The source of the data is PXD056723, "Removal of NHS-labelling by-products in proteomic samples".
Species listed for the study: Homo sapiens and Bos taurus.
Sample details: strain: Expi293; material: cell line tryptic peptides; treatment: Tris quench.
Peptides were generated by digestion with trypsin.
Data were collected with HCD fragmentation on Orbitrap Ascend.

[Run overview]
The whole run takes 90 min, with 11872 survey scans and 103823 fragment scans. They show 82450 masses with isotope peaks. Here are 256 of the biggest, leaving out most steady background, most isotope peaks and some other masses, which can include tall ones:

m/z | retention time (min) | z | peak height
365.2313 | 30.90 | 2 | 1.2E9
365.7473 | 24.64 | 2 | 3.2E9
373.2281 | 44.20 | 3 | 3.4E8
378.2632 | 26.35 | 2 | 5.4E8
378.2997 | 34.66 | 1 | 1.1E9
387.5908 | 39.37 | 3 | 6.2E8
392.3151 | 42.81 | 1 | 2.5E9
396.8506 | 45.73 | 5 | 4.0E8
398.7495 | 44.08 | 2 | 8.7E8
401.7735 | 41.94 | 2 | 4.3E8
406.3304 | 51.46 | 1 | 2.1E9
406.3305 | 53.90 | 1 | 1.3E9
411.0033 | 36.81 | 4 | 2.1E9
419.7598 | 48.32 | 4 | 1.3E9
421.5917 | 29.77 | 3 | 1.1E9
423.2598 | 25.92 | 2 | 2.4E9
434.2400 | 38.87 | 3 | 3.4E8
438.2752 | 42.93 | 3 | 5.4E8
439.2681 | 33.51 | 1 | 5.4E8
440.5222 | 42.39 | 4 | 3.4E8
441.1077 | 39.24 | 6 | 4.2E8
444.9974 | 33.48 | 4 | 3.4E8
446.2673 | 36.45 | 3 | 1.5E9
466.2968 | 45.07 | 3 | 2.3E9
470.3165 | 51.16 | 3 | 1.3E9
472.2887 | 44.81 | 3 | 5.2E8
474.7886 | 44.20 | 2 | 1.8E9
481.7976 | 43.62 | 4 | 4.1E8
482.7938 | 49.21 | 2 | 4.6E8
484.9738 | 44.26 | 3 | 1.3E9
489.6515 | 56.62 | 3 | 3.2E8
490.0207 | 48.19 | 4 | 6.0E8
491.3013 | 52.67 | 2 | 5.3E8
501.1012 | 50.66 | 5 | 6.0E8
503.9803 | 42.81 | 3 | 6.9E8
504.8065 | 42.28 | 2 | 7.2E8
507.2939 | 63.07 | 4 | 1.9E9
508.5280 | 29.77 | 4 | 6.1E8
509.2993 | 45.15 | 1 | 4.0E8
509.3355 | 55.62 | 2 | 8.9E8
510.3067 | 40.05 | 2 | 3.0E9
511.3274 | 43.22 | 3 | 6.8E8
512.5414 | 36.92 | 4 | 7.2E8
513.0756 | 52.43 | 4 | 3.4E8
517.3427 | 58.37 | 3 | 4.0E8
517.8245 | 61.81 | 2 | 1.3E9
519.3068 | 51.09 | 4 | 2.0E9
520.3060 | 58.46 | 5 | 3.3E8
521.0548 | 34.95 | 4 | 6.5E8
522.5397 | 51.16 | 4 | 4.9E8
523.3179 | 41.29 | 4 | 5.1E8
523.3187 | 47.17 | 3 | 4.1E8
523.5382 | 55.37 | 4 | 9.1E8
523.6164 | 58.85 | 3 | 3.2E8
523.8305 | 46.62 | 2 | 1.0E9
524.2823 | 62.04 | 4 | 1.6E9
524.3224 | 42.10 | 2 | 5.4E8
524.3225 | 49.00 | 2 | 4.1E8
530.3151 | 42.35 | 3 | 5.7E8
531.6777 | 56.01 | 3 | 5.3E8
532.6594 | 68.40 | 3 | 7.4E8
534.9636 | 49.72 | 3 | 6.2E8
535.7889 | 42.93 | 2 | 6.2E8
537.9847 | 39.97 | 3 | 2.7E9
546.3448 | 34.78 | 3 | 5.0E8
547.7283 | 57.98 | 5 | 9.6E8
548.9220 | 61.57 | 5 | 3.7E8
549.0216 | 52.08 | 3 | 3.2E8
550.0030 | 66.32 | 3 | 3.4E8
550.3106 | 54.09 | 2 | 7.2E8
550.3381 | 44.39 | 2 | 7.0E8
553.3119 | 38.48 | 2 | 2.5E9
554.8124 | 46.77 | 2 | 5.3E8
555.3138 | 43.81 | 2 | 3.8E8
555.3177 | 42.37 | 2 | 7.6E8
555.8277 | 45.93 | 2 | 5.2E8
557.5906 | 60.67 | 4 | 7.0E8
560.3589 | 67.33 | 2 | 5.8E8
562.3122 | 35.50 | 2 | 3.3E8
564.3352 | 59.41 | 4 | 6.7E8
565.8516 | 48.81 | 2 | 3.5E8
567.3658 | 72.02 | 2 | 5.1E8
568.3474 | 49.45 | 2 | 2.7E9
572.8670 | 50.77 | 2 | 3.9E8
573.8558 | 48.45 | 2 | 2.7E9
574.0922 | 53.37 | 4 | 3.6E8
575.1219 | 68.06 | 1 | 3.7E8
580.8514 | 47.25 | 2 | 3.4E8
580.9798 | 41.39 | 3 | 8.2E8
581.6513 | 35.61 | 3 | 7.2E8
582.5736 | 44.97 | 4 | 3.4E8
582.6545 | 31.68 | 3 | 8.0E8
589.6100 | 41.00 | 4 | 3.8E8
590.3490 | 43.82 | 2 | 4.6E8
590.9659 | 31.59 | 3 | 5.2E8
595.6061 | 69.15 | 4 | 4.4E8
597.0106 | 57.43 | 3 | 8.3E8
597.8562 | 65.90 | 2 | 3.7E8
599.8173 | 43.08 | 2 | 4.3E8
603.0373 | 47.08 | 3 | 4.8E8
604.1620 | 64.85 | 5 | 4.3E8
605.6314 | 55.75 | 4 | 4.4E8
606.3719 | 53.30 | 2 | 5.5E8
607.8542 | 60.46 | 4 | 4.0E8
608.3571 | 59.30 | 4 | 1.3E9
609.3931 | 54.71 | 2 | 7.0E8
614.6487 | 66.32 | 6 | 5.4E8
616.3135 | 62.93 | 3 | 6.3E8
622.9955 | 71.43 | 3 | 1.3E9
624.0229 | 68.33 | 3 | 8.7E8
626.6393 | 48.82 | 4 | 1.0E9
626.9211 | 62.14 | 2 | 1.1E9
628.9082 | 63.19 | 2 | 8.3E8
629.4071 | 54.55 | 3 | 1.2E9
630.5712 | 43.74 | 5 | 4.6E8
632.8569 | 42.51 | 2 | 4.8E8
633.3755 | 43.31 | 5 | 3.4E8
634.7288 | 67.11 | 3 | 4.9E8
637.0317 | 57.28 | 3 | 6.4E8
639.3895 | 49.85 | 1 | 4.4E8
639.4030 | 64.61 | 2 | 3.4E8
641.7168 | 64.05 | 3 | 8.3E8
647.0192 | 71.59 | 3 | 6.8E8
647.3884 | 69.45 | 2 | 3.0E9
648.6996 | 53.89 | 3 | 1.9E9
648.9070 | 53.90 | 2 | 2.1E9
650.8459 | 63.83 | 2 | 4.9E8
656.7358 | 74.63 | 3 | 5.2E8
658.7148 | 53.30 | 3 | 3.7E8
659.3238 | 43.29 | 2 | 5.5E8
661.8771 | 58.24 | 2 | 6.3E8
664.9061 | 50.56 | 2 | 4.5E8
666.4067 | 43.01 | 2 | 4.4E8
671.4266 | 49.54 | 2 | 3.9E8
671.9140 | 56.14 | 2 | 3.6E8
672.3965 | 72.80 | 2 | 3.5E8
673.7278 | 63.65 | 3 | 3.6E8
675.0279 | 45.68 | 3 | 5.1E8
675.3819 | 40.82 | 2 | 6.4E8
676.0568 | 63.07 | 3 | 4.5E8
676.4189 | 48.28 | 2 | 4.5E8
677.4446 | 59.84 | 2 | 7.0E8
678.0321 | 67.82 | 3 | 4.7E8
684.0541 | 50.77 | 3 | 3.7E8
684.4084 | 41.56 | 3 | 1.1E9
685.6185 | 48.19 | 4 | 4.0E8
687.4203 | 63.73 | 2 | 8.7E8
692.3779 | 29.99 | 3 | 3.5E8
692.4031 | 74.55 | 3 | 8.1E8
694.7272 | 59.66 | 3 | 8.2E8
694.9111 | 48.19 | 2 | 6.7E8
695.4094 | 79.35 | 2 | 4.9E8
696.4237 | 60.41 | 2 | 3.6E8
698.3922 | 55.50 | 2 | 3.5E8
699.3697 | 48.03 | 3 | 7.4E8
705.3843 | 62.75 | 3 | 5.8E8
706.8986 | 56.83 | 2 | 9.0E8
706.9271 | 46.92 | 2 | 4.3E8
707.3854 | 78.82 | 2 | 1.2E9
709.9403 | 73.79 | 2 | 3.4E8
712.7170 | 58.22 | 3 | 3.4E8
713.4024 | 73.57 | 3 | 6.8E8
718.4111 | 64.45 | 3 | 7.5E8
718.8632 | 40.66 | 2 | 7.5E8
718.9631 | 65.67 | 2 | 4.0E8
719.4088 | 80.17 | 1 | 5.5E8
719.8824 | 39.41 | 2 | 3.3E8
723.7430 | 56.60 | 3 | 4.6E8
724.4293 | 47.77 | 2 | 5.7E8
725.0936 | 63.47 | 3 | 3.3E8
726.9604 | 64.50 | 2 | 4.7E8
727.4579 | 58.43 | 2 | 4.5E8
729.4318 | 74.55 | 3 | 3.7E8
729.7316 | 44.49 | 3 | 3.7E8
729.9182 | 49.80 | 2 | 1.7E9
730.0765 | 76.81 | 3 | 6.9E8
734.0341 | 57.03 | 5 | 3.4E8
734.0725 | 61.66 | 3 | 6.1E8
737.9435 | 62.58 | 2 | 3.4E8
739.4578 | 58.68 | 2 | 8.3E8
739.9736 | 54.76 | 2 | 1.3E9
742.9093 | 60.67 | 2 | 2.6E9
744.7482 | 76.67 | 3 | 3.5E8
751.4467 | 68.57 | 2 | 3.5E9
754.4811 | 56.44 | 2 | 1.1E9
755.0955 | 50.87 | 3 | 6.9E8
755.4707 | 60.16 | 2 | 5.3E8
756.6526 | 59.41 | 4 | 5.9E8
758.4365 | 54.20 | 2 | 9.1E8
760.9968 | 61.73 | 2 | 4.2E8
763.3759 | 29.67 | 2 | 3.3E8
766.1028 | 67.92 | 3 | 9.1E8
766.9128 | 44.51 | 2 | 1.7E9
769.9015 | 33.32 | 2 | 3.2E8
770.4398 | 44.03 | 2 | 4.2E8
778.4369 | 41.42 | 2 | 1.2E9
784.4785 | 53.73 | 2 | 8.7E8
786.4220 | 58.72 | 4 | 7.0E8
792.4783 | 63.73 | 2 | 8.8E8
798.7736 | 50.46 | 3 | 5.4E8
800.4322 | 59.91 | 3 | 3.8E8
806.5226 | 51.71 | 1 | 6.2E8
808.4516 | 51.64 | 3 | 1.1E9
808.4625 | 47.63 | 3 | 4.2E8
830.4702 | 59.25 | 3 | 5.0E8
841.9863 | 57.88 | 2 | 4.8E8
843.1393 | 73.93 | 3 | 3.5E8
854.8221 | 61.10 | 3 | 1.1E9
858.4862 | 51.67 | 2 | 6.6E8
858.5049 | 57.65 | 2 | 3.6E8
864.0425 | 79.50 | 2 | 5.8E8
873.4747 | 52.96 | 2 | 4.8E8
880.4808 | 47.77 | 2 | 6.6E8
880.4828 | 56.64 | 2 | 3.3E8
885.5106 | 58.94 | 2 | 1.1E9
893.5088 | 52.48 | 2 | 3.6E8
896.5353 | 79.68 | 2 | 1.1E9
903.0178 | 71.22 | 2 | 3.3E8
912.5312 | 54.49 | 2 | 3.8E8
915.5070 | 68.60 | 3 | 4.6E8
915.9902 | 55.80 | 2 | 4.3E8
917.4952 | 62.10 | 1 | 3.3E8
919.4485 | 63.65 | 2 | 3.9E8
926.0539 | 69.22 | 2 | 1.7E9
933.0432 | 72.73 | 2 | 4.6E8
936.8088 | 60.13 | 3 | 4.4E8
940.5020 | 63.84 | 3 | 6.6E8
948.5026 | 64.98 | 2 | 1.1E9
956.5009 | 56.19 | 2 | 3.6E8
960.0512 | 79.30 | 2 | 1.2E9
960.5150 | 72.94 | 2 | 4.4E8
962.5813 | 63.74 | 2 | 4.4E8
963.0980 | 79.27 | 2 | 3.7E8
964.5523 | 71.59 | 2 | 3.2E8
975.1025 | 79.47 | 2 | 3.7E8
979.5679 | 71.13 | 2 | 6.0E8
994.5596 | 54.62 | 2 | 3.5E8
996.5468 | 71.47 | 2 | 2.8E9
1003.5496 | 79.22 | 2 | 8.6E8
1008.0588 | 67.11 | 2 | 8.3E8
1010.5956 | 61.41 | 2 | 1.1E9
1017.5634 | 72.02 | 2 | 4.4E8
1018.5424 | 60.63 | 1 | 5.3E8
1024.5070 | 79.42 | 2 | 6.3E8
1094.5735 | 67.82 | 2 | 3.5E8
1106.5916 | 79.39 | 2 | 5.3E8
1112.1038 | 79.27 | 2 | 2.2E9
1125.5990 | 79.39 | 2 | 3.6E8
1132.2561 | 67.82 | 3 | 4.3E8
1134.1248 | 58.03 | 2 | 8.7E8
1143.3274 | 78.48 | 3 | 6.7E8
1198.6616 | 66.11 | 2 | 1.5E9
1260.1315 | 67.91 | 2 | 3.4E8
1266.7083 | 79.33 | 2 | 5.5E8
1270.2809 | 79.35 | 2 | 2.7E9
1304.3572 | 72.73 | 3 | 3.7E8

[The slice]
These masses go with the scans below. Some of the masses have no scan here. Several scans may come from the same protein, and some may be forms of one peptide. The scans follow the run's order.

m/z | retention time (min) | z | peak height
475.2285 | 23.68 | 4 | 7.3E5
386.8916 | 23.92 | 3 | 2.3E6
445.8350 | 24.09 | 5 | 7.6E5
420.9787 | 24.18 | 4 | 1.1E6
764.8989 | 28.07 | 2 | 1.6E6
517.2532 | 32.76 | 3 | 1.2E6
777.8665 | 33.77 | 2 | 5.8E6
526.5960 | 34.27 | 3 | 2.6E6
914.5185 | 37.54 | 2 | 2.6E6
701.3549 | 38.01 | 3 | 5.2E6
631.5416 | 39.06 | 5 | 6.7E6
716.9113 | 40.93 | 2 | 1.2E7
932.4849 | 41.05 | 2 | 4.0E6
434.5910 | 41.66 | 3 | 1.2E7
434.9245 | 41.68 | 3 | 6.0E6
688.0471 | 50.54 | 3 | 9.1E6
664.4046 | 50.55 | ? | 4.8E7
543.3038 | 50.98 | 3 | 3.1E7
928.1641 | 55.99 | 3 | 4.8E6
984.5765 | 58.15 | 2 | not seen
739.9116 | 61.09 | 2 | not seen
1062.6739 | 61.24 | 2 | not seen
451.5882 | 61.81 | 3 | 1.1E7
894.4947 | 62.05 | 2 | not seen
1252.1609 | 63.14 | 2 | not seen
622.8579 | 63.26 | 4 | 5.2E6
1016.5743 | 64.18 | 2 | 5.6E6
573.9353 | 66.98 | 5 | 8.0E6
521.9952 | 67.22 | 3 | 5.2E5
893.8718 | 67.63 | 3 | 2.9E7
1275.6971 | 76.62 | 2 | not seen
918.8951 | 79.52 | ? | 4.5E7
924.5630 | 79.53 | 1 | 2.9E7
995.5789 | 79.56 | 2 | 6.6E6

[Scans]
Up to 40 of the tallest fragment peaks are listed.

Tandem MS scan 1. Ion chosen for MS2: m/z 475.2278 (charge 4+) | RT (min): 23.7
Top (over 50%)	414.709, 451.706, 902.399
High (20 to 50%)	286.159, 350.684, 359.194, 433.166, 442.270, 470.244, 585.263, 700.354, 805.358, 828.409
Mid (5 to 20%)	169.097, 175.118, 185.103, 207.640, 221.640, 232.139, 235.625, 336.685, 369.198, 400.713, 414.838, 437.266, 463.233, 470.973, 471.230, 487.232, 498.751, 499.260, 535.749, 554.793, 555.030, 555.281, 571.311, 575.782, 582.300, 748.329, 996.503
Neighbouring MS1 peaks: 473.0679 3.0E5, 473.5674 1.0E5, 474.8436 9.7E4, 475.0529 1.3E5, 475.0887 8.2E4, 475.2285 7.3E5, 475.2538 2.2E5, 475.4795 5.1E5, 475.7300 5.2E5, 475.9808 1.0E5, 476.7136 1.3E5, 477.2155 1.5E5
Identified fragments: 175.118 y1 +R; 232.139 y2 +G; 369.198 y3 +H; 185.103 y3++; 470.244 y4 +T; 235.625 y4++; 585.263 y5 +D; 748.329 y6 +Y; 805.358 y7 +G; 902.399 y8 +P; 451.706 y8++; 487.232 y9++ +A; 535.749 y10++ +P; 442.270 b1 +[TMTpro]-H; 221.640 b1++; 571.311 b2 +E; 286.159 b2++; 700.354 b3 +E; 350.684 b3++; 828.409 b4 +Q; 414.709 b4++; 463.233 b5++ +P; 996.503 b6 +A; 498.751 b6++; 575.782 b8++ +PG; 470.973 p-NH3++++; 169.097 PA internal; 433.166 PGYD internal
Candidate peptides:
- [TMTpro]-HEEQPAPGYDTHGR, 99%

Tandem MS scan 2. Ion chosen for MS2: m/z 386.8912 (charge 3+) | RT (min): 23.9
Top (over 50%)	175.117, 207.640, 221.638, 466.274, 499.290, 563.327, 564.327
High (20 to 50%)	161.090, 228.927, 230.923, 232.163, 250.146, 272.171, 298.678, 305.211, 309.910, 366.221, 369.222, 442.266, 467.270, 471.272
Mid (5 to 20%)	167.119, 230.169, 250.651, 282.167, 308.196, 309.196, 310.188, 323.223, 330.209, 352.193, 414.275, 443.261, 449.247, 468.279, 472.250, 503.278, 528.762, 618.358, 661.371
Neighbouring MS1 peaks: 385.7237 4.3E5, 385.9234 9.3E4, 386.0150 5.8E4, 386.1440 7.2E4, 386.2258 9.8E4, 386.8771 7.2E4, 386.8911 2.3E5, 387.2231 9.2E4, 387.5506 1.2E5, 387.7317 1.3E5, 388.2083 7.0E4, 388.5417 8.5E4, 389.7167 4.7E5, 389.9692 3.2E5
Identified fragments: 175.117 y1 +R; 272.171 y2 +P; 369.222 y3 +P; 466.274 y4 +P; 563.327 y5 +P; 282.167 y5++; 442.266 b1 +[TMTpro]-H; 221.638 b1++; 499.290 b2 +G; 250.146 b2++; 298.678 b3++ +P; 352.193 y3-NH3; 449.247 y4-NH3; 414.275 a1; 305.211 intact tag
Candidate peptides:
- [TMTpro]-HGPPPPPR, 99%

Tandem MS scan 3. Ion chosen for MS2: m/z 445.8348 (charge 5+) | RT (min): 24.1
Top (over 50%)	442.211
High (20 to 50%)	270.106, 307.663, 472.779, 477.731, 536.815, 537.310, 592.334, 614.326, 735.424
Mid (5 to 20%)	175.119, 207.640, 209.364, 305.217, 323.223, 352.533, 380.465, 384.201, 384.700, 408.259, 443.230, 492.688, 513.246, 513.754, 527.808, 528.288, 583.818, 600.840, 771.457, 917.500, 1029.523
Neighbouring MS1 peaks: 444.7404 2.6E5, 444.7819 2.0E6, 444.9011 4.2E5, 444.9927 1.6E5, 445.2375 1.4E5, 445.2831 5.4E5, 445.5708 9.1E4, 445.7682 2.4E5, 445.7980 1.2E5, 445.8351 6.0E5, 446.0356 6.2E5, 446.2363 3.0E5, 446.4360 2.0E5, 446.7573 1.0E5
Identified fragments: 175.119 y1 +R; 408.259 y4++ +AK[TMTpro]H; 472.779 y5++ +E; 536.815 y6++ +Q; 600.840 y7++ +Q; 614.326 b3 +[TMTpro]-HGD; 307.663 b3++; 384.700 b5++ +PG; 442.211 b6++ +D; 477.731 b7++ +A; 513.246 b8++ +A; 527.808 y6-H2O++; 592.334 y7-NH3++; 270.106 GDP internal
Candidate peptides:
- [TMTpro]-HGDPGDAAQQEAK[TMTpro]HR, 99%

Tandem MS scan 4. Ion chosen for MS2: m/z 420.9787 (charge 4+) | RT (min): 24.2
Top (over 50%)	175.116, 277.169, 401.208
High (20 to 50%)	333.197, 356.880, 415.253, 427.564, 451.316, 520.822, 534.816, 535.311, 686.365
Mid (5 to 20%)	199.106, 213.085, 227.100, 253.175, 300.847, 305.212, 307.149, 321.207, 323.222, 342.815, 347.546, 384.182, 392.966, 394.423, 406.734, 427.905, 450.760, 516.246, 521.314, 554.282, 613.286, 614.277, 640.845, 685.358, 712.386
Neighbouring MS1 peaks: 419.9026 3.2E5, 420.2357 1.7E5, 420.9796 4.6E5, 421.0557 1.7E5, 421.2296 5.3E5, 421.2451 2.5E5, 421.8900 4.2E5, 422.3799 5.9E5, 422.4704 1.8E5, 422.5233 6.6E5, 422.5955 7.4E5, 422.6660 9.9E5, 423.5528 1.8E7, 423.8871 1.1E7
Identified fragments: 175.116 y1 +R; 401.208 y3 +PE; 516.246 y4 +D; 613.286 y5 +P; 307.149 y5++; 415.253 b4++; 277.169 b4+++; 450.760 b5++ +A; 300.847 b5+++; 333.197 b6+++ +P; 534.816 b7++ +A; 356.880 b7+++; 640.845 b9++ +PD; 427.564 b9+++; 384.182 y3-NH3; 406.734 b4-NH3++; 199.106 PE-CO internal; 213.085 PD internal; 227.100 PE internal; 305.212 intact tag
Candidate peptides:
- [TMTpro]-RRPDAPAPDPER, 99%

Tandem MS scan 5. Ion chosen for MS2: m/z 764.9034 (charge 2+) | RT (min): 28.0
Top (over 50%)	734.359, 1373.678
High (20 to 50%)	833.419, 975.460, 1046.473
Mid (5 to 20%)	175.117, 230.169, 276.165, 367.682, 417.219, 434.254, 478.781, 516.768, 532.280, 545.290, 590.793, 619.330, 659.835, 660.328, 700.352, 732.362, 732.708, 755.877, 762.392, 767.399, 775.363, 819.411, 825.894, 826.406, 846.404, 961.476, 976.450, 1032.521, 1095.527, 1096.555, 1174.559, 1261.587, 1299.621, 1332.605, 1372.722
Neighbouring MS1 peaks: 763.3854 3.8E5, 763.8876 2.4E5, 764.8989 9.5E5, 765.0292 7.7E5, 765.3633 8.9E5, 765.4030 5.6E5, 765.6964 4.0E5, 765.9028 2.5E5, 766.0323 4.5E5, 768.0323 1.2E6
Identified fragments: 175.117 y1 +R; 434.254 b1 +[TMTpro]-E; 762.392 b5; 819.411 b6 +G
Candidate peptides:
- [TMTpro]-EAGAEGPPAGAAAR, 90%
Likely also present: [TMTpro]-DAQDVQASQAEADQQQTR [z=3] - 276.165 y2; 532.280 y4; 846.404 y7; 1032.521 b7; 1332.605 y12

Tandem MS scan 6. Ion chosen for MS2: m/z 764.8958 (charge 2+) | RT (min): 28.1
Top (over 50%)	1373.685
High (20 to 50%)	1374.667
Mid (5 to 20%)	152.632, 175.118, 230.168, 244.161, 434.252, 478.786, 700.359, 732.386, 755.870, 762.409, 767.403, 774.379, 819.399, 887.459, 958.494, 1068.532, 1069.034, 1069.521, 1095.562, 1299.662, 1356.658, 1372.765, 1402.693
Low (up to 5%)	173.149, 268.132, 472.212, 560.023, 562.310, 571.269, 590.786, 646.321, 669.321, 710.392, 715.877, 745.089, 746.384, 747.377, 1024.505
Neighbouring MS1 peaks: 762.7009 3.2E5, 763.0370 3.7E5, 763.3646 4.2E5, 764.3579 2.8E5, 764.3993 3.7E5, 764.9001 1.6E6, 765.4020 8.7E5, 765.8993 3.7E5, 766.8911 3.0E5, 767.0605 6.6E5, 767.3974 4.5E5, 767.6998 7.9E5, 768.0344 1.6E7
The same precursor as scan 5 and at about the same time. Shared peaks include scan 5's b1, b5, b6 and y1.
Identified fragments: 175.118 y1 +R; 710.392 y8; 767.403 y9 +G; 1024.505 y12 +GAE; 1095.562 y13 +A; 434.252 b1 +[TMTpro]-E; 562.310 b3 +AG; 762.409 b5 +AE; 819.399 b6 +G
Candidate peptides:
- [TMTpro]-EAGAEGPPAGAAAR, 90%

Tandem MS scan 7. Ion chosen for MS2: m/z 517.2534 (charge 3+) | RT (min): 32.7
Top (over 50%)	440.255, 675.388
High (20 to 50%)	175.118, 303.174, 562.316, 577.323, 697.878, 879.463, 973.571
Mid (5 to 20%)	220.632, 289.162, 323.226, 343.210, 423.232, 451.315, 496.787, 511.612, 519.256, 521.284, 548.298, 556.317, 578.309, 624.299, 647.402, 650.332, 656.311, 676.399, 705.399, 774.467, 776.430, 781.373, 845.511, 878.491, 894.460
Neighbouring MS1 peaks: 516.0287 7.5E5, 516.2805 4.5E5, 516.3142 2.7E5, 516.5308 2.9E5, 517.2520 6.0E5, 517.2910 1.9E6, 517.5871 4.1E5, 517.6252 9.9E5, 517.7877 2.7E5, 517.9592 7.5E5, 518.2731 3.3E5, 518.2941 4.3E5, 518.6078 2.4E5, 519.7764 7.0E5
Identified fragments: 175.118 y1 +R; 303.174 y2 +Q; 519.256 y4 +TD; 656.311 y5 +H; 521.284 b2 +[TMTpro]-TD; 650.332 b3 +E; 781.373 b4 +M; 894.460 b5 +L; 624.299 b8++ +HTD
Candidate peptides:
- [TMTpro]-TDEMLHTDQR, 99%
Likely also present: [TMTpro]-EAGLVAQHPPAR [z=3] - 343.210 y3; 562.316 b3; 577.323 y5; 774.467 b5; 845.511 b6

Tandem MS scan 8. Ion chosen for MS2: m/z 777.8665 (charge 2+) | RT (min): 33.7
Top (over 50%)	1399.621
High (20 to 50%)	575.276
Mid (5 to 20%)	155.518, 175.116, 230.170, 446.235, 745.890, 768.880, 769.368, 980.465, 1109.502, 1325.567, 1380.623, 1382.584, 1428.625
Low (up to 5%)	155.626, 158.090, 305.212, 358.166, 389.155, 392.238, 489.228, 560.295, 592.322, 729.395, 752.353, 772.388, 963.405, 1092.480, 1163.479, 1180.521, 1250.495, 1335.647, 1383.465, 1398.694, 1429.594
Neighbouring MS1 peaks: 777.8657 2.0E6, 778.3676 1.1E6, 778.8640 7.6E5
Identified fragments: 175.116 y1 +R; 446.235 y4 +AAE; 575.276 y5 +E; 963.405 y8 +C[Carbamidomethyl]ID; 1163.479 y10 +AE; 392.238 b1 +[TMTpro]-S; 592.322 b3 +AE; 752.353 b4 +C[Carbamidomethyl]; 980.465 b6 +ID; 1109.502 b7 +E; 1380.623 b10 +AAE; 158.090 y1-NH3; 358.166 y3-NH3; 769.368 p-NH3++; 305.212 intact tag
Candidate peptides:
- [TMTpro]-SAEC[Carbamidomethyl]IDEAAER, 99%

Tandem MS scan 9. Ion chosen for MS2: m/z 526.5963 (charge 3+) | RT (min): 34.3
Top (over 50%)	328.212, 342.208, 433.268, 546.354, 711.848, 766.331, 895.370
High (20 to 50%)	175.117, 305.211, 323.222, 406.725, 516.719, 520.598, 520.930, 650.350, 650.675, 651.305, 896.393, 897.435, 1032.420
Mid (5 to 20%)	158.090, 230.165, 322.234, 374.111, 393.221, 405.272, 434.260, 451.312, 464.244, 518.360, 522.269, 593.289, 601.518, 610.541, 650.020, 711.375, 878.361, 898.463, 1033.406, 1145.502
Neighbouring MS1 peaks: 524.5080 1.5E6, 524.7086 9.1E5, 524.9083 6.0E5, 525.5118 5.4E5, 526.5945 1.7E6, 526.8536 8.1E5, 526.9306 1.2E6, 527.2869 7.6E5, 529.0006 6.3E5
Identified fragments: 175.117 y1 +R; 393.221 y3 +FA; 522.269 y4 +E; 651.305 y5 +E; 766.331 y6 +D; 895.370 y7 +E; 1032.420 y8 +H; 516.719 y8++; 1145.502 y9 +L; 433.268 b1 +[TMTpro]-Q; 546.354 b2 +L; 342.208 b3++ +H; 406.725 b4++ +E; 464.244 b5++ +D; 593.289 b7++ +EE; 158.090 y1-NH3; 405.272 a1; 518.360 a2; 520.598 p-H2O+++; 305.211 intact tag; 520.930 p-H2O+++ M+1
Candidate peptides:
- [TMTpro]-QLHEDEEFAR, 99%

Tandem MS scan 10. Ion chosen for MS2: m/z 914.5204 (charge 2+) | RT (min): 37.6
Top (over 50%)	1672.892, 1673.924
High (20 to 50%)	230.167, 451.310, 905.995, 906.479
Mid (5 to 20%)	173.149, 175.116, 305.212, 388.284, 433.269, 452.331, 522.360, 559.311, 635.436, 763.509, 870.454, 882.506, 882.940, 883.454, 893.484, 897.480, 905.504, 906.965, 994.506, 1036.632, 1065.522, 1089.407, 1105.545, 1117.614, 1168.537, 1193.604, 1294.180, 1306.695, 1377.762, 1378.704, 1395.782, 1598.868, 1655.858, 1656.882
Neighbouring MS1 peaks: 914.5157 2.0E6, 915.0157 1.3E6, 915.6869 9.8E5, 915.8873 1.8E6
Identified fragments: 522.360 y2 +AK[TMTpro]; 635.436 y3 +L; 763.509 y4 +Q; 1036.632 y7 +TTA; 1395.782 y11; 433.269 b2 +[TMTpro]-GA; 994.506 b8; 1193.604 b10 +AQ; 1306.695 b11 +L; 1377.762 y11-H2O; 905.504 p-H2O++; 905.995 p-NH3++; 305.212 intact tag
Candidate peptides:
- [TMTpro]-GAGNSTTTAQLAK[TMTpro], 99%

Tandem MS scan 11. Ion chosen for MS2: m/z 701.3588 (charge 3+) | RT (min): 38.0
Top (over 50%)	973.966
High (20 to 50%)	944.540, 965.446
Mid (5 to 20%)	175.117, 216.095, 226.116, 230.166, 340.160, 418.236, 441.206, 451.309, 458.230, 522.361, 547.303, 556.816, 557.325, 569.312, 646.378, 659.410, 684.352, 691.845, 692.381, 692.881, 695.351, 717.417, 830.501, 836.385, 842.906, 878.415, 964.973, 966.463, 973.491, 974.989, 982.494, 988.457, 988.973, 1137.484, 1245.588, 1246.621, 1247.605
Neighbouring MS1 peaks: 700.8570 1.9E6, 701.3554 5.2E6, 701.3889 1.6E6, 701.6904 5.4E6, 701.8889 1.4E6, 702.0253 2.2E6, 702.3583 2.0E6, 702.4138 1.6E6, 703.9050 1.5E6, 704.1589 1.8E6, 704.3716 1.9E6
Identified fragments: 175.117 y1 +R; 418.236 y4 +AAT; 965.446 y9; 1137.484 y11 +GD; 569.312 b7++; 684.352 b9++ +ET; 842.906 b12++ +STE; 878.415 b13++ +A; 695.351 p-H2O+++
Candidate peptides:
- [TMTpro]-VYRIEGDETSTEAATR, 90%

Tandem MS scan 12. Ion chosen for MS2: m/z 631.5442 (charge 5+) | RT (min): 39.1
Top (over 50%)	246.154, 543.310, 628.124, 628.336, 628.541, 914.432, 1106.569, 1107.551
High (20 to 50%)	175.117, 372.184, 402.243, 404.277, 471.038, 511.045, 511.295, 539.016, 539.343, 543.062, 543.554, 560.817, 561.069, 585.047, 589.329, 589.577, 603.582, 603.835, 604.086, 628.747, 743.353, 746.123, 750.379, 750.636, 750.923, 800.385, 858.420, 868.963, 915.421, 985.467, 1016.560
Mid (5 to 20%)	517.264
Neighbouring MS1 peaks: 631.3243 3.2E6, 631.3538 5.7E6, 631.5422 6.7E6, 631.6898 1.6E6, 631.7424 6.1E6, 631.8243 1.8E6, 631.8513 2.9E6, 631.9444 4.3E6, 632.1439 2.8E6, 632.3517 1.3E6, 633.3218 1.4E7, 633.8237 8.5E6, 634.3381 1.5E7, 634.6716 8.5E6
Identified fragments: 175.117 y1 +R; 402.243 y3 +LN; 517.264 y4 +D; 743.353 y6 +PE; 372.184 y6++; 800.385 y7 +G; 914.432 y8 +N; 985.467 y9 +A; 539.016 b6+++; 628.124 p-NH3^5
Candidate peptides:
- [TMTpro]-K[TMTpro]FQGIK[TMTpro]HEC[Carbamidomethyl]QANGPEDLNR, 90%

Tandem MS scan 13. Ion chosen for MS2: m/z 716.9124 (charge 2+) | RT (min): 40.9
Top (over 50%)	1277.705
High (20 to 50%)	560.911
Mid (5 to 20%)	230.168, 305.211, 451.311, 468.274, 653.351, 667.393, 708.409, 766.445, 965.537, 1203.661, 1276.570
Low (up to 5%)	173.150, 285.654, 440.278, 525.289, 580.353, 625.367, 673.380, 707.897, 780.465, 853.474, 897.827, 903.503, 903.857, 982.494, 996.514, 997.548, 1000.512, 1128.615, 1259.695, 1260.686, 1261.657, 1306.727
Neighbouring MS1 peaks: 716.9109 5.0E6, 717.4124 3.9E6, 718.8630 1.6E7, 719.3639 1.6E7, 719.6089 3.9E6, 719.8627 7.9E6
Identified fragments: 451.311 y1 +K[TMTpro]; 580.353 y2 +E; 667.393 y3 +S; 780.465 y4 +L; 965.537 y6 +GQ; 468.274 b1 +[TMTpro]-Y; 525.289 b2 +G; 653.351 b3 +Q; 766.445 b4 +L; 853.474 b5 +S; 982.494 b6 +E; 440.278 a1; 625.367 a3; 707.897 p-H2O++; 708.409 p-NH3++; 305.211 intact tag
Candidate peptides:
- [TMTpro]-YGQLSEK[TMTpro], 99%

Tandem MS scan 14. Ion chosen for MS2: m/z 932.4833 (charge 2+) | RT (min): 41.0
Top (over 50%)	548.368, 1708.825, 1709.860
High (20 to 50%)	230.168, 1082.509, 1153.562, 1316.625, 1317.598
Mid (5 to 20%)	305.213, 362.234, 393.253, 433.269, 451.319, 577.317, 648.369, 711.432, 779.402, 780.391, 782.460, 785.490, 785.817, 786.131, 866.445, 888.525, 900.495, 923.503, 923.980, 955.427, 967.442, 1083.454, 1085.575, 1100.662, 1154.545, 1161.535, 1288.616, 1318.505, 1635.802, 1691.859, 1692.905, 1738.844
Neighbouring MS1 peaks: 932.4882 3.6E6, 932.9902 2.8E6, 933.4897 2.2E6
Identified fragments: 451.319 y1 +K[TMTpro]; 548.368 y2 +P; 711.432 y3 +Y; 782.460 y4 +A; 1085.575 y7 +STD; 362.234 b1 +[TMTpro]-G; 433.269 b2 +A; 577.317 b4 +GS; 648.369 b5 +A; 779.402 b6 +M; 866.445 b7 +S; 1082.509 b9 +TD; 1153.562 b10 +A; 1316.625 b11 +Y; 1288.616 a11; 923.503 p-H2O++; 923.980 p-NH3++; 305.213 intact tag
Candidate peptides:
- [TMTpro]-GAGSAMSTDAYPK[TMTpro], 99%

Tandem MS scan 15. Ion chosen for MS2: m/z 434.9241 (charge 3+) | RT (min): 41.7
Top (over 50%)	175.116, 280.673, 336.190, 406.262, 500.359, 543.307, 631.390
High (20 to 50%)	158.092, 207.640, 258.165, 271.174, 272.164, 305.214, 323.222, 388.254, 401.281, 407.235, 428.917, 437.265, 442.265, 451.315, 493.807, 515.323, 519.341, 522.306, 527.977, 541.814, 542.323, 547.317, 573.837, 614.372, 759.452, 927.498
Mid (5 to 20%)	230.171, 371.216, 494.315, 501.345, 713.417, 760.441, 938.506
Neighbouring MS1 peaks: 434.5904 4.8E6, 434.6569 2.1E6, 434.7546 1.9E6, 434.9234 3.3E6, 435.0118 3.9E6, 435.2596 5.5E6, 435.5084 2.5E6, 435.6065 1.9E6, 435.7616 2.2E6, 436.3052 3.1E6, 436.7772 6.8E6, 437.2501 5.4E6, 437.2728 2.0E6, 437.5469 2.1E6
Identified fragments: 175.116 y1 +R; 401.281 y3 +LL; 500.359 y4 +V; 631.390 y5 +M; 759.452 y6 +Q; 406.262 b1 +[TMTpro]-T; 543.307 b2 +H; 272.164 b2++; 336.190 b3++ +Q; 158.092 y1-NH3; 271.174 y2-NH3; 614.372 y5-NH3; 515.323 a2; 428.917 p-NH3+++; 305.214 intact tag
Candidate peptides:
- [TMTpro]-THQMVLLR picked at isotope +1, 99%

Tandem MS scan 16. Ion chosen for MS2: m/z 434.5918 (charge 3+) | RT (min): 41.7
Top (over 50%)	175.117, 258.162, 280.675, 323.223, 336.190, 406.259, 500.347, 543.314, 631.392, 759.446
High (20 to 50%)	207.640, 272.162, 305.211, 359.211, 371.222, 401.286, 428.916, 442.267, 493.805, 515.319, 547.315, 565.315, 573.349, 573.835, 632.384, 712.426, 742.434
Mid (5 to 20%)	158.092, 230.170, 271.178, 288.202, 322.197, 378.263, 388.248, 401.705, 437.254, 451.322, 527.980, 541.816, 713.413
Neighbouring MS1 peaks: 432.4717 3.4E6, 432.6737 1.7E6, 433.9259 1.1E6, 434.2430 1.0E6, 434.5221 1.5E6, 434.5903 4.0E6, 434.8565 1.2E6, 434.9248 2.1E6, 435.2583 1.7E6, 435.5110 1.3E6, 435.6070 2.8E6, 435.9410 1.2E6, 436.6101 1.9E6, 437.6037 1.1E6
Identified fragments: 175.117 y1 +R; 288.202 y2 +L; 401.286 y3 +L; 500.347 y4 +V; 631.392 y5 +M; 759.446 y6 +Q; 406.259 b1 +[TMTpro]-T; 543.314 b2 +H; 272.162 b2++; 336.190 b3++ +Q; 401.705 b4++ +M; 158.092 y1-NH3; 271.178 y2-NH3; 742.434 y6-NH3; 378.263 a1; 515.319 a2; 428.916 p-NH3+++; 305.211 intact tag
Candidate peptides:
- [TMTpro]-THQMVLLR, 99%

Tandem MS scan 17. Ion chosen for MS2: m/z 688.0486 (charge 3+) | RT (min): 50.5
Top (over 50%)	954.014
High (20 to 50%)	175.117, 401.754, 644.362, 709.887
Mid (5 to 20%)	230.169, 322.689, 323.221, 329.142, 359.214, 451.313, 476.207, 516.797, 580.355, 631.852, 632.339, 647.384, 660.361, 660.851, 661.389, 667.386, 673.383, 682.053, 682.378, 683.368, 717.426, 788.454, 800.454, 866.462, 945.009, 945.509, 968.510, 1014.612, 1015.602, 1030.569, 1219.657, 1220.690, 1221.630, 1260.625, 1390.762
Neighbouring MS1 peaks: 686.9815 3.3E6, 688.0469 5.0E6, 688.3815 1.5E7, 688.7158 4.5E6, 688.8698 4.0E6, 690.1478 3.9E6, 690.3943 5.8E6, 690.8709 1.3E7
Identified fragments: 175.117 y1 +R; 644.362 y6; 322.689 y6++; 800.454 y8 +GV; 1260.625 y12; 401.754 b4++; 516.797 b6++ +TE; 631.852 b8++ +TE; 660.361 b9++ +G; 709.887 b10++ +V; 682.053 p-H2O+++; 682.378 p-NH3+++
Candidate peptides:
- [TMTpro]-IRLDTETEGVPSTAIR, 90%

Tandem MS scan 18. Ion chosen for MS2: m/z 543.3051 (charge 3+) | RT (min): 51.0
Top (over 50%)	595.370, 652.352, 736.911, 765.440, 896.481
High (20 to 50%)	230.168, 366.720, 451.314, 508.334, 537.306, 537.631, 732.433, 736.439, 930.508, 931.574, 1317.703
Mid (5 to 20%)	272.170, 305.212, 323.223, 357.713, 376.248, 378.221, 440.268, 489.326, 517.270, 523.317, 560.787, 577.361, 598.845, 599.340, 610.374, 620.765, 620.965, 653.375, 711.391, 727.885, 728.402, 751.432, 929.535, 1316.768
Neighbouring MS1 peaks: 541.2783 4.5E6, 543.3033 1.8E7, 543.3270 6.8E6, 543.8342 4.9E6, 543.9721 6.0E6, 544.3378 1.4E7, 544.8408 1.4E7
Identified fragments: 451.314 y1 +K[TMTpro]; 508.334 y2 +G; 595.370 y3 +S; 732.433 y4 +H; 366.720 y4++; 376.248 b1 +[TMTpro]-A; 523.317 b2 +F; 652.352 b3 +E; 765.440 b4 +L; 896.481 b5 +M; 517.270 b6++ +H; 560.787 b7++ +S; 577.361 y3-H2O; 357.713 y4-H2O++; 537.306 p-H2O+++; 537.631 p-NH3+++; 305.212 intact tag
Candidate peptides:
- [TMTpro]-AFELMHSGK[TMTpro], 99%

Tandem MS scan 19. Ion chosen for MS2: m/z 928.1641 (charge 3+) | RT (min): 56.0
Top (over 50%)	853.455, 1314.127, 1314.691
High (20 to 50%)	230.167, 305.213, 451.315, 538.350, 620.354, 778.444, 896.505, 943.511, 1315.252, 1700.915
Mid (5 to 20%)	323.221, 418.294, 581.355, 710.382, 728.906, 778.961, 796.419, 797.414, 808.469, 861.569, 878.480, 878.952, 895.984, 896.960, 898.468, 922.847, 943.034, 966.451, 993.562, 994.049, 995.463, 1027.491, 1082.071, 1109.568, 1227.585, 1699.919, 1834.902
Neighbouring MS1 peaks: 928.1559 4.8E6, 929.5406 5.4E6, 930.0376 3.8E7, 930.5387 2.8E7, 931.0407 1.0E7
Identified fragments: 451.315 y1 +K[TMTpro]; 538.350 y2 +S; 710.382 y4 +GD; 797.414 y5 +S; 898.468 y6 +T; 1027.491 y7 +E; 1227.585 y9 +AE; 1082.071 y14++; 620.354 b3 +[TMTpro]-SLD; 728.906 b7++; 778.444 b8++ +V; 878.480 b10++ +AE; 305.213 intact tag
Candidate peptides:
- [TMTpro]-SLDFK[TMTpro]EQVAEETSGDSK[TMTpro], 90%

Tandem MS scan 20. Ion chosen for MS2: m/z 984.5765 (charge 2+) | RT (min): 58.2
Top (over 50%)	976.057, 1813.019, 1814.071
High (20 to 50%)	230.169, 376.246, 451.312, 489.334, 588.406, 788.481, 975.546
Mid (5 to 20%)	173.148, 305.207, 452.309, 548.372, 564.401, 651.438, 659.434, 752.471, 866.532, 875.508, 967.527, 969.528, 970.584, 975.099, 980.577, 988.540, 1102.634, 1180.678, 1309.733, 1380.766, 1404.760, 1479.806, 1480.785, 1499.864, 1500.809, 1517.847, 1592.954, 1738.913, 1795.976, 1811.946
Identified fragments: 451.312 y1 +K[TMTpro]; 564.401 y2 +I; 651.438 y3 +S; 752.471 y4 +T; 866.532 y5 +N; 980.577 y6 +N; 1180.678 y8 +SL; 1309.733 y9 +E; 1380.766 y10 +A; 1479.806 y11 +V; 376.246 b1 +[TMTpro]-A; 489.334 b2 +I; 588.406 b3 +V; 659.434 b4 +A; 788.481 b5 +E; 875.508 b6 +S; 1102.634 b8 +LN; 1404.760 b11 +NTS; 1517.847 b12 +I; 970.584 b7-H2O; 1499.864 b12-H2O; 1500.809 b12-NH3; 976.057 p-NH3++
Candidate peptides:
- [TMTpro]-AIVAESLNNTSIK[TMTpro], 99%

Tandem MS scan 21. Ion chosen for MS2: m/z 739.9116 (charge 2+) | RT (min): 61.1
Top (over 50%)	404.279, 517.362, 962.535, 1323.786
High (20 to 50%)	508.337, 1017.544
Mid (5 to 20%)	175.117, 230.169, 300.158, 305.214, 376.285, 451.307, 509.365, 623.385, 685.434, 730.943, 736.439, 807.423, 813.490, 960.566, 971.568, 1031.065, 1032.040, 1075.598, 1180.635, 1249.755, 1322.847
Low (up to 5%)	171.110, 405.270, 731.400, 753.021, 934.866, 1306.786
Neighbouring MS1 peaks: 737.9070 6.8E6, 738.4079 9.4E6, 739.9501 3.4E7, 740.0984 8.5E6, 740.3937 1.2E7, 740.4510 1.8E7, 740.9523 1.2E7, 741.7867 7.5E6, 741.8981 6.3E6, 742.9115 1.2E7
Identified fragments: 175.117 y1 +R; 404.279 b1 +[TMTpro]-V; 517.362 b2 +L; 1075.598 b7; 376.285 a1; 731.400 p-NH3++; 305.214 intact tag
Candidate peptides:
- [TMTpro]-VLNMAEIQTR, 99%

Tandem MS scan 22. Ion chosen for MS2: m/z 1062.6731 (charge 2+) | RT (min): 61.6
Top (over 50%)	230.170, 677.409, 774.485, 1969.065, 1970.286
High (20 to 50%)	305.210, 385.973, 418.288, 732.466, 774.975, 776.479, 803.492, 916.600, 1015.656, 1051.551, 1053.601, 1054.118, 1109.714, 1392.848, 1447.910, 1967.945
Identified fragments: 677.409 y3 +PEK[TMTpro]; 1109.714 y4 +K[TMTpro]; 732.466 b4; 803.492 b5 +A; 1015.656 b7 +LV
Candidate peptides:
- [TMTpro]-LSNLALVK[TMTpro]PEK[TMTpro], 90%

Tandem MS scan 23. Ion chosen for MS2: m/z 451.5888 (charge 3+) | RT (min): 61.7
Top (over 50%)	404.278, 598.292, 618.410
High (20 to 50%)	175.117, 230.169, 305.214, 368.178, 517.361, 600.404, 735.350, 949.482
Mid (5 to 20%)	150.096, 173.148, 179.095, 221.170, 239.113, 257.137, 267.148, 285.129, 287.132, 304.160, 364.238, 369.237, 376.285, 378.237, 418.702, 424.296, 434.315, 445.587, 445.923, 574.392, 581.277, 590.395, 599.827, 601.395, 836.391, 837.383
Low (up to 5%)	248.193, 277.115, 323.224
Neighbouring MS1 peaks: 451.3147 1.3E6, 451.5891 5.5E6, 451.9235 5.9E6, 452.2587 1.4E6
Identified fragments: 175.117 y1 +R; 304.160 y2 +E; 598.292 y4 +FF; 735.350 y5 +H; 368.178 y5++; 836.391 y6 +T; 418.702 y6++; 949.482 y7 +L; 404.278 b1 +[TMTpro]-V; 517.361 b2 +L; 618.410 b3 +T; 378.237 b4++ +H; 287.132 y2-NH3; 600.404 b3-H2O; 376.285 a1; 445.587 p-H2O+++; 239.113 TH internal; 257.137 HF-CO internal; 277.115 FE internal; 285.129 HF internal; 445.923 p-H2O+++ M+1
Candidate peptides:
- [TMTpro]-VLTHFFER, 99%

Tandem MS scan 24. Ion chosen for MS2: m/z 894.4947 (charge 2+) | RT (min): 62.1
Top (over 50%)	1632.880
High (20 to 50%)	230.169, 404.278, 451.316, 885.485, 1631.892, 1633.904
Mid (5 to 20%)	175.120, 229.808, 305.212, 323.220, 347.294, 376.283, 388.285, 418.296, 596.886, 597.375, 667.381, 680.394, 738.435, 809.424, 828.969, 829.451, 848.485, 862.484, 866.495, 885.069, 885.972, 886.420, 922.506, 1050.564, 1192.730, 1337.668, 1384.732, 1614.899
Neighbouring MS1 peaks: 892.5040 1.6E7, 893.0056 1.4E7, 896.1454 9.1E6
Identified fragments: 451.316 y1 +K[TMTpro]; 667.381 y3 +TD; 738.435 y4 +A; 866.495 y5 +Q; 1384.732 y9; 404.278 b1 +[TMTpro]-V; 680.394 b3 +FE; 809.424 b4 +E; 922.506 b5 +L; 1050.564 b6 +Q; 1337.668 b9 +ATD; 848.485 y5-H2O; 376.283 a1; 885.485 p-H2O++; 885.972 p-NH3++; 305.212 intact tag
Candidate peptides:
- [TMTpro]-VFEELQATDK[TMTpro], 99%

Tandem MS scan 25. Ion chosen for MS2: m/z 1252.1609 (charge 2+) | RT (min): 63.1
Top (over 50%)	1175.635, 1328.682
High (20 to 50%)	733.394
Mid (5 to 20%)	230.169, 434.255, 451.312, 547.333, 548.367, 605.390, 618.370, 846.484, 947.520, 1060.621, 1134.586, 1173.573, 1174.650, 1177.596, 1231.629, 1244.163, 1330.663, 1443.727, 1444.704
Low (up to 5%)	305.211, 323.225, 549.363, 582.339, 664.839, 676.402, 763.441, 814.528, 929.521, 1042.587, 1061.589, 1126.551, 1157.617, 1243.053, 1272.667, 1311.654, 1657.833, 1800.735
Identified fragments: 451.312 y1 +K[TMTpro]; 548.367 y2 +P; 605.390 y3 +G; 763.441 y5 +SA; 1134.586 y8 +PNC[Carbamidomethyl]; 1231.629 y9 +P; 1328.682 y10 +P; 664.839 y10++; 1443.727 y11 +D; 1657.833 y13 +TL; 434.255 b1 +[TMTpro]-E; 547.333 b2 +L; 618.370 b3 +A; 733.394 b4 +D; 846.484 b5 +I; 947.520 b6 +T; 1060.621 b7 +L; 1175.635 b8 +D; 1272.667 b9 +P; 1311.654 y10-NH3; 929.521 b6-H2O; 1042.587 b7-H2O; 1157.617 b8-H2O; 305.211 intact tag
Candidate peptides:
- [TMTpro]-ELADITLDPPPNC[Carbamidomethyl]SAGPK[TMTpro], 99%

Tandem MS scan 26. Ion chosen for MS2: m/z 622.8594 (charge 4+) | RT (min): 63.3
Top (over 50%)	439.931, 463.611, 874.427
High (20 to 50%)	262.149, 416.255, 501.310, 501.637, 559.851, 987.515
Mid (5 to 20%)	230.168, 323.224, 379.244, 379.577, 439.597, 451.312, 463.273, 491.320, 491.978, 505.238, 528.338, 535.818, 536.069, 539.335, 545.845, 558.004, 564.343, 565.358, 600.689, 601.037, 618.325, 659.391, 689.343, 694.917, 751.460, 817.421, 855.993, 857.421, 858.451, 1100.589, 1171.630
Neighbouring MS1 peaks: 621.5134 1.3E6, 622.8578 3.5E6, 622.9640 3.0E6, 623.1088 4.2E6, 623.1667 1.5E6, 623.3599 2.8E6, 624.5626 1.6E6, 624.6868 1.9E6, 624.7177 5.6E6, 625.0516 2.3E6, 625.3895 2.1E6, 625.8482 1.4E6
Identified fragments: 262.149 y2 +SR; 505.238 y4 +QD; 618.325 y5 +L; 689.343 y6 +A; 817.421 y7 +Q; 874.427 y8 +G; 987.515 y9 +L; 1100.589 y10 +L; 1171.630 y11 +A; 491.320 b3++ +[TMTpro]-K[TMTpro]LM; 559.851 b4++ +H; 416.255 b5+++ +Q; 659.391 b6++ +A; 439.931 b6+++; 694.917 b7++ +A; 463.611 b7+++; 751.460 b8++ +L; 501.310 b8+++; 558.004 b10+++ +LG; 600.689 b11+++ +Q; 857.421 y8-NH3
Candidate peptides:
- [TMTpro]-K[TMTpro]LMHQAALLGQALQDSR, 99%

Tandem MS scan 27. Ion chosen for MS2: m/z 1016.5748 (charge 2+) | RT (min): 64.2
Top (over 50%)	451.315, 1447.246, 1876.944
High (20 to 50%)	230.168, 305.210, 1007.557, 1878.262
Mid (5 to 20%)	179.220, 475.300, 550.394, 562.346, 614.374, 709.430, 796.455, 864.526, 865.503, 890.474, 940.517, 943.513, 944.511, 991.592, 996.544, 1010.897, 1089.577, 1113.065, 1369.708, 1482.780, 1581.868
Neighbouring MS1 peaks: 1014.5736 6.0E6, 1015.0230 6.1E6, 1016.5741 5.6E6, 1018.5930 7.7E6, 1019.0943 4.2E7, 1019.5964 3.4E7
Identified fragments: 451.315 y1 +K[TMTpro]; 550.394 y2 +V; 562.346 b3 +[TMTpro]-GLS; 709.430 b4 +F; 796.455 b5 +S; 996.544 b7 +EA; 1369.708 b11; 1482.780 b12 +L; 1581.868 b13 +V; 1007.557 p-H2O++
Candidate peptides:
- [TMTpro]-GLSFSEATASNLVK[TMTpro], 99%

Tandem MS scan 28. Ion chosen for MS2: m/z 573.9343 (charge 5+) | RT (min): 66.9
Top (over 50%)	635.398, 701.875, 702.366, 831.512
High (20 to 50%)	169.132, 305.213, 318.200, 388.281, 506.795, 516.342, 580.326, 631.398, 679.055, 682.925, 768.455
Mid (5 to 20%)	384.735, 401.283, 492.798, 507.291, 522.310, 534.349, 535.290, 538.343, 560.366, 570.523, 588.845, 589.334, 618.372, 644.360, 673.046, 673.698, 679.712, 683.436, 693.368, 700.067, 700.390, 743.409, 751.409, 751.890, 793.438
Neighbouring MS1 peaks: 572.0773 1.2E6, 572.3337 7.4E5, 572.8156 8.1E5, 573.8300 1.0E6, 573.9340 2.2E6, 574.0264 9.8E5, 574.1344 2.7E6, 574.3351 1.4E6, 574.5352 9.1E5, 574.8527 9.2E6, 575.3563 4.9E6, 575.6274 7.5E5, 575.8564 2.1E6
Identified fragments: 401.283 y3 +LRL; 538.343 y4 +H; 635.398 y5 +P; 318.200 y5++; 831.512 y7 +PV; 682.925 y9++ +TK[TMTpro]; 700.067 y15+++; 560.366 b3 +[TMTpro]-AAL; 631.398 b4 +A; 768.455 b5 +H; 384.735 b5++; 506.795 b7++ +PF; 580.326 b8++ +F; 644.360 b9++ +Q; 701.875 b10++ +D; 751.409 b11++ +V; 679.055 b13+++ +TK[TMTpro]; 618.372 y5-NH3; 693.368 b10-NH3++; 570.523 p-NH3^5; 516.342 TK[TMTpro]-H2O internal; 534.349 TK[TMTpro] internal; 305.213 intact tag
Candidate peptides:
- [TMTpro]-AALAHPFFQDVTK[TMTpro]PVPHLRL, 99%

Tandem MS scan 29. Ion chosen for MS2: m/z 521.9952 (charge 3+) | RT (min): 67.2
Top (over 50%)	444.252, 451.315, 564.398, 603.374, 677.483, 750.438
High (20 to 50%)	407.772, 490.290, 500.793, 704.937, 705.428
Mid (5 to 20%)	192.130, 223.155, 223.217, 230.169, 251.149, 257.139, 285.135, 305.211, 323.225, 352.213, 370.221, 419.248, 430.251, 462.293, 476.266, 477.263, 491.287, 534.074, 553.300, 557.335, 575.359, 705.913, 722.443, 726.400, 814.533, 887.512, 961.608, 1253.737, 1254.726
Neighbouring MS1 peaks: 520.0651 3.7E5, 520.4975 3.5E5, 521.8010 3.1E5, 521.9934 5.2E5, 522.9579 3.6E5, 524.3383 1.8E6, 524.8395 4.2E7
Identified fragments: 451.315 y1 +K[TMTpro]; 564.398 y2 +L; 677.483 y3 +L; 814.533 y4 +H; 407.772 y4++; 961.608 y5 +F; 419.248 b1 +[TMTpro]-N; 490.290 b2 +A; 603.374 b3 +I; 750.438 b4 +F; 444.252 b5++ +H; 500.793 b6++ +L; 557.335 b7++ +L; 462.293 a2; 722.443 a4; 223.155 HL-CO internal; 251.149 HL internal; 305.211 intact tag
Candidate peptides:
- [TMTpro]-NAIFHLLK[TMTpro], 99%

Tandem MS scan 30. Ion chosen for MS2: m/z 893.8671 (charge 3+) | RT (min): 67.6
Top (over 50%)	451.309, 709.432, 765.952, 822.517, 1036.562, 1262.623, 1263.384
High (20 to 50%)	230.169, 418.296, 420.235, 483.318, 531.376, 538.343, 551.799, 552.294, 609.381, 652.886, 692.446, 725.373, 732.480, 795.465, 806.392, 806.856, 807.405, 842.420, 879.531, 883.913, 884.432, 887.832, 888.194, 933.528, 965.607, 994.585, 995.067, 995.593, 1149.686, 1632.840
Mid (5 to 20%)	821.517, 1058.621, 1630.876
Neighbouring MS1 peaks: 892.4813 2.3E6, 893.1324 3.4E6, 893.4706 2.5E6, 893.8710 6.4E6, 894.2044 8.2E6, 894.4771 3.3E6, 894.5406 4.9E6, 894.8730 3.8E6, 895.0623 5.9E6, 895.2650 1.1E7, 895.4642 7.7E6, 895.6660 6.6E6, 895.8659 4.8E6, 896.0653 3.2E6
Identified fragments: 821.517 y5; 1149.686 y8 +INT; 420.235 b1 +[TMTpro]-D; 483.318 b3++ +LK[TMTpro]; 652.886 b6++ +PQN; 709.432 b7++ +L; 822.517 b9++ +LI; 879.531 b10++ +N; 994.585 b12++ +TE; 1058.621 b14++ +GA; 888.194 p-NH3+++
Candidate peptides:
- [TMTpro]-DLK[TMTpro]PQNLLINTEGAIK[TMTpro], 99%

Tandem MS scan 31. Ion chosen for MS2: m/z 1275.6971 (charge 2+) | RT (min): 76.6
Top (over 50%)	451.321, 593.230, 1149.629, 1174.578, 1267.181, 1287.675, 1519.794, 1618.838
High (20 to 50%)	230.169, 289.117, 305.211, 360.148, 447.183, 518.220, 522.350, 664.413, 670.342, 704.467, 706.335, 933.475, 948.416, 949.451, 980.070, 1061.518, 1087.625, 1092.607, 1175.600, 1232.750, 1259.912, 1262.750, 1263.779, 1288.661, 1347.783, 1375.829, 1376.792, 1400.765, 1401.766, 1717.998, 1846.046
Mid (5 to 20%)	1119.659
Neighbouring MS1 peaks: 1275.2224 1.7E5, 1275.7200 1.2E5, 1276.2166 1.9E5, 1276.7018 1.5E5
Identified fragments: 451.321 y1 +K[TMTpro]; 522.350 y2 +A; 1262.750 y12; 1375.829 y13 +I; 670.342 b3 +[TMTpro]-SYD; 948.416 b5 +YD; 1061.518 b6 +L; 1174.578 b7 +I; 1287.675 b8 +I; 1400.765 b9 +I; 1401.766 b9 M+1
Candidate peptides:
- [TMTpro]-SYDYDLIIIGGGSGGLAAAK[TMTpro] picked at isotope +1, 90%

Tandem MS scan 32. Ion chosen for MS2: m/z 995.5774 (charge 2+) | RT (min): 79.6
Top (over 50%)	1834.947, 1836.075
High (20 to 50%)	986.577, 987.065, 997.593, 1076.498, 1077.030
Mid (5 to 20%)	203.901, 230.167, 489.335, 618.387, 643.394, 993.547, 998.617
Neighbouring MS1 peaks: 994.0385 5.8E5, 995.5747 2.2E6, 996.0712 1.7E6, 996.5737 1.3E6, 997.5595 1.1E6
Identified fragments: 643.394 y5; 489.335 b2 +[TMTpro]-AL; 618.387 b3 +E; 993.547 b6 +FLD; 986.577 p-H2O++; 987.065 p-NH3++
Candidate peptides:
- [TMTpro]-ALEFLDQLLLQNIR, 90%

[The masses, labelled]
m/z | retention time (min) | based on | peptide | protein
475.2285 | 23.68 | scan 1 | [TMTpro]-HEEQPAPGYDTHGR | TJP1
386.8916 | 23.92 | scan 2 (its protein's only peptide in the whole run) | [TMTpro]-HGPPPPPR | RBMXL1 (rests on one peptide)
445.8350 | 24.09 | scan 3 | [TMTpro]-HGDPGDAAQQEAK[TMTpro]HR | PDCD5
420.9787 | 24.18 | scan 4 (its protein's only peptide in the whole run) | [TMTpro]-RRPDAPAPDPER | LSM11 (rests on one peptide)
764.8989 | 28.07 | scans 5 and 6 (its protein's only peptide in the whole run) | [TMTpro]-EAGAEGPPAGAAAR | EDRF1 (rests on one peptide)
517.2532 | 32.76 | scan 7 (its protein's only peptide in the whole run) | [TMTpro]-TDEMLHTDQR | ARID1A (rests on one peptide)
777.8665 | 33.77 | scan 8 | [TMTpro]-SAEC[Carbamidomethyl]IDEAAER | PM20D2
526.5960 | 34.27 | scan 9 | [TMTpro]-QLHEDEEFAR | RFC1
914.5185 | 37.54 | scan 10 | [TMTpro]-GAGNSTTTAQLAK[TMTpro] | GPCPD1
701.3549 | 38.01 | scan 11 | [TMTpro]-VYRIEGDETSTEAATR | POLR2H
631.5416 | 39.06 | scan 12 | [TMTpro]-K[TMTpro]FQGIK[TMTpro]HEC[Carbamidomethyl]QANGPEDLNR | DSTN
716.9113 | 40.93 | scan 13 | [TMTpro]-YGQLSEK[TMTpro] | PDCD5
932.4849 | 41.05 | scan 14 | [TMTpro]-GAGSAMSTDAYPK[TMTpro] | SNAP29
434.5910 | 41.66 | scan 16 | [TMTpro]-THQMVLLR | NUP107
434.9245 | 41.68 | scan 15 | [TMTpro]-THQMVLLR picked at isotope +1 | NUP107
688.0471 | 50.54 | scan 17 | [TMTpro]-IRLDTETEGVPSTAIR | CDK2
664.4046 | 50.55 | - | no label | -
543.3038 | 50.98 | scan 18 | [TMTpro]-AFELMHSGK[TMTpro] | ADH5
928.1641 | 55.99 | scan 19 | [TMTpro]-SLDFK[TMTpro]EQVAEETSGDSK[TMTpro] | RFC1
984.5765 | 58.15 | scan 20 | [TMTpro]-AIVAESLNNTSIK[TMTpro] | RFC1
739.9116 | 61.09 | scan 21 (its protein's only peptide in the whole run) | [TMTpro]-VLNMAEIQTR | PNPLA7 (rests on one peptide)
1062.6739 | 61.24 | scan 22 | [TMTpro]-LSNLALVK[TMTpro]PEK[TMTpro] | PDCD5
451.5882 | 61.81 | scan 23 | [TMTpro]-VLTHFFER | PM20D2
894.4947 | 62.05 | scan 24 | [TMTpro]-VFEELQATDK[TMTpro] | NUP107
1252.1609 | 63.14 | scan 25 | [TMTpro]-ELADITLDPPPNC[Carbamidomethyl]SAGPK[TMTpro] | UBE2E1
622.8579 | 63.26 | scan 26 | [TMTpro]-K[TMTpro]LMHQAALLGQALQDSR | TXNRD1
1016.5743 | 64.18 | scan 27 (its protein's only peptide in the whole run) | [TMTpro]-GLSFSEATASNLVK[TMTpro] | ADD3 (rests on one peptide)
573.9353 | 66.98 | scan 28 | [TMTpro]-AALAHPFFQDVTK[TMTpro]PVPHLRL | CDK2
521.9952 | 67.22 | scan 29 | [TMTpro]-NAIFHLLK[TMTpro] | NCAPD3
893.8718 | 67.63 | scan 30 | [TMTpro]-DLK[TMTpro]PQNLLINTEGAIK[TMTpro] | CDK2
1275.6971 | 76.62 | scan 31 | [TMTpro]-SYDYDLIIIGGGSGGLAAAK[TMTpro] picked at isotope +1 | TXNRD1
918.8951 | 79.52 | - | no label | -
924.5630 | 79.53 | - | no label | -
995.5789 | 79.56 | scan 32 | [TMTpro]-ALEFLDQLLLQNIR | NCAPD3

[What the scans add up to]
- Scans 3, 13 and 22: 3 peptides of Programmed cell death protein 5 (PDCD5, O14737). These scans cover residues 21-35, 56-66 and 80-86 of its 125 residues.
- Scans 8 and 23: 2 peptides of Xaa-Arg dipeptidase (PM20D2, Q8IYS1). These scans cover residues 27-37 and 61-68 of its 436 residues.
- Scans 9, 19 and 20: 3 peptides of Replication factor C subunit 1 (RFC1, P35251). These scans cover residues 218-227, 552-568 and 688-700 of its 1148 residues.
- Scans 15, 16 and 24: 2 peptides of Nuclear pore complex protein Nup107 (NUP107, P57740). These scans cover residues 492-501 and 843-850 of its 925 residues.
- Scans 17, 28 and 30: 3 peptides of Cyclin-dependent kinase 2 (CDK2, P24941). These scans cover residues 35-50, 127-142 and 279-298 of its 298 residues.
- Scans 26 and 31: 2 peptides of Thioredoxin reductase 1, cytoplasmic (TXNRD1, Q16881). These scans cover residues 160-179 and 218-234 of its 649 residues.
- Scans 29 and 32: 2 peptides of Condensin-2 complex subunit D3 (NCAPD3, P42695). These scans cover residues 214-221 and 639-652 of its 1498 residues.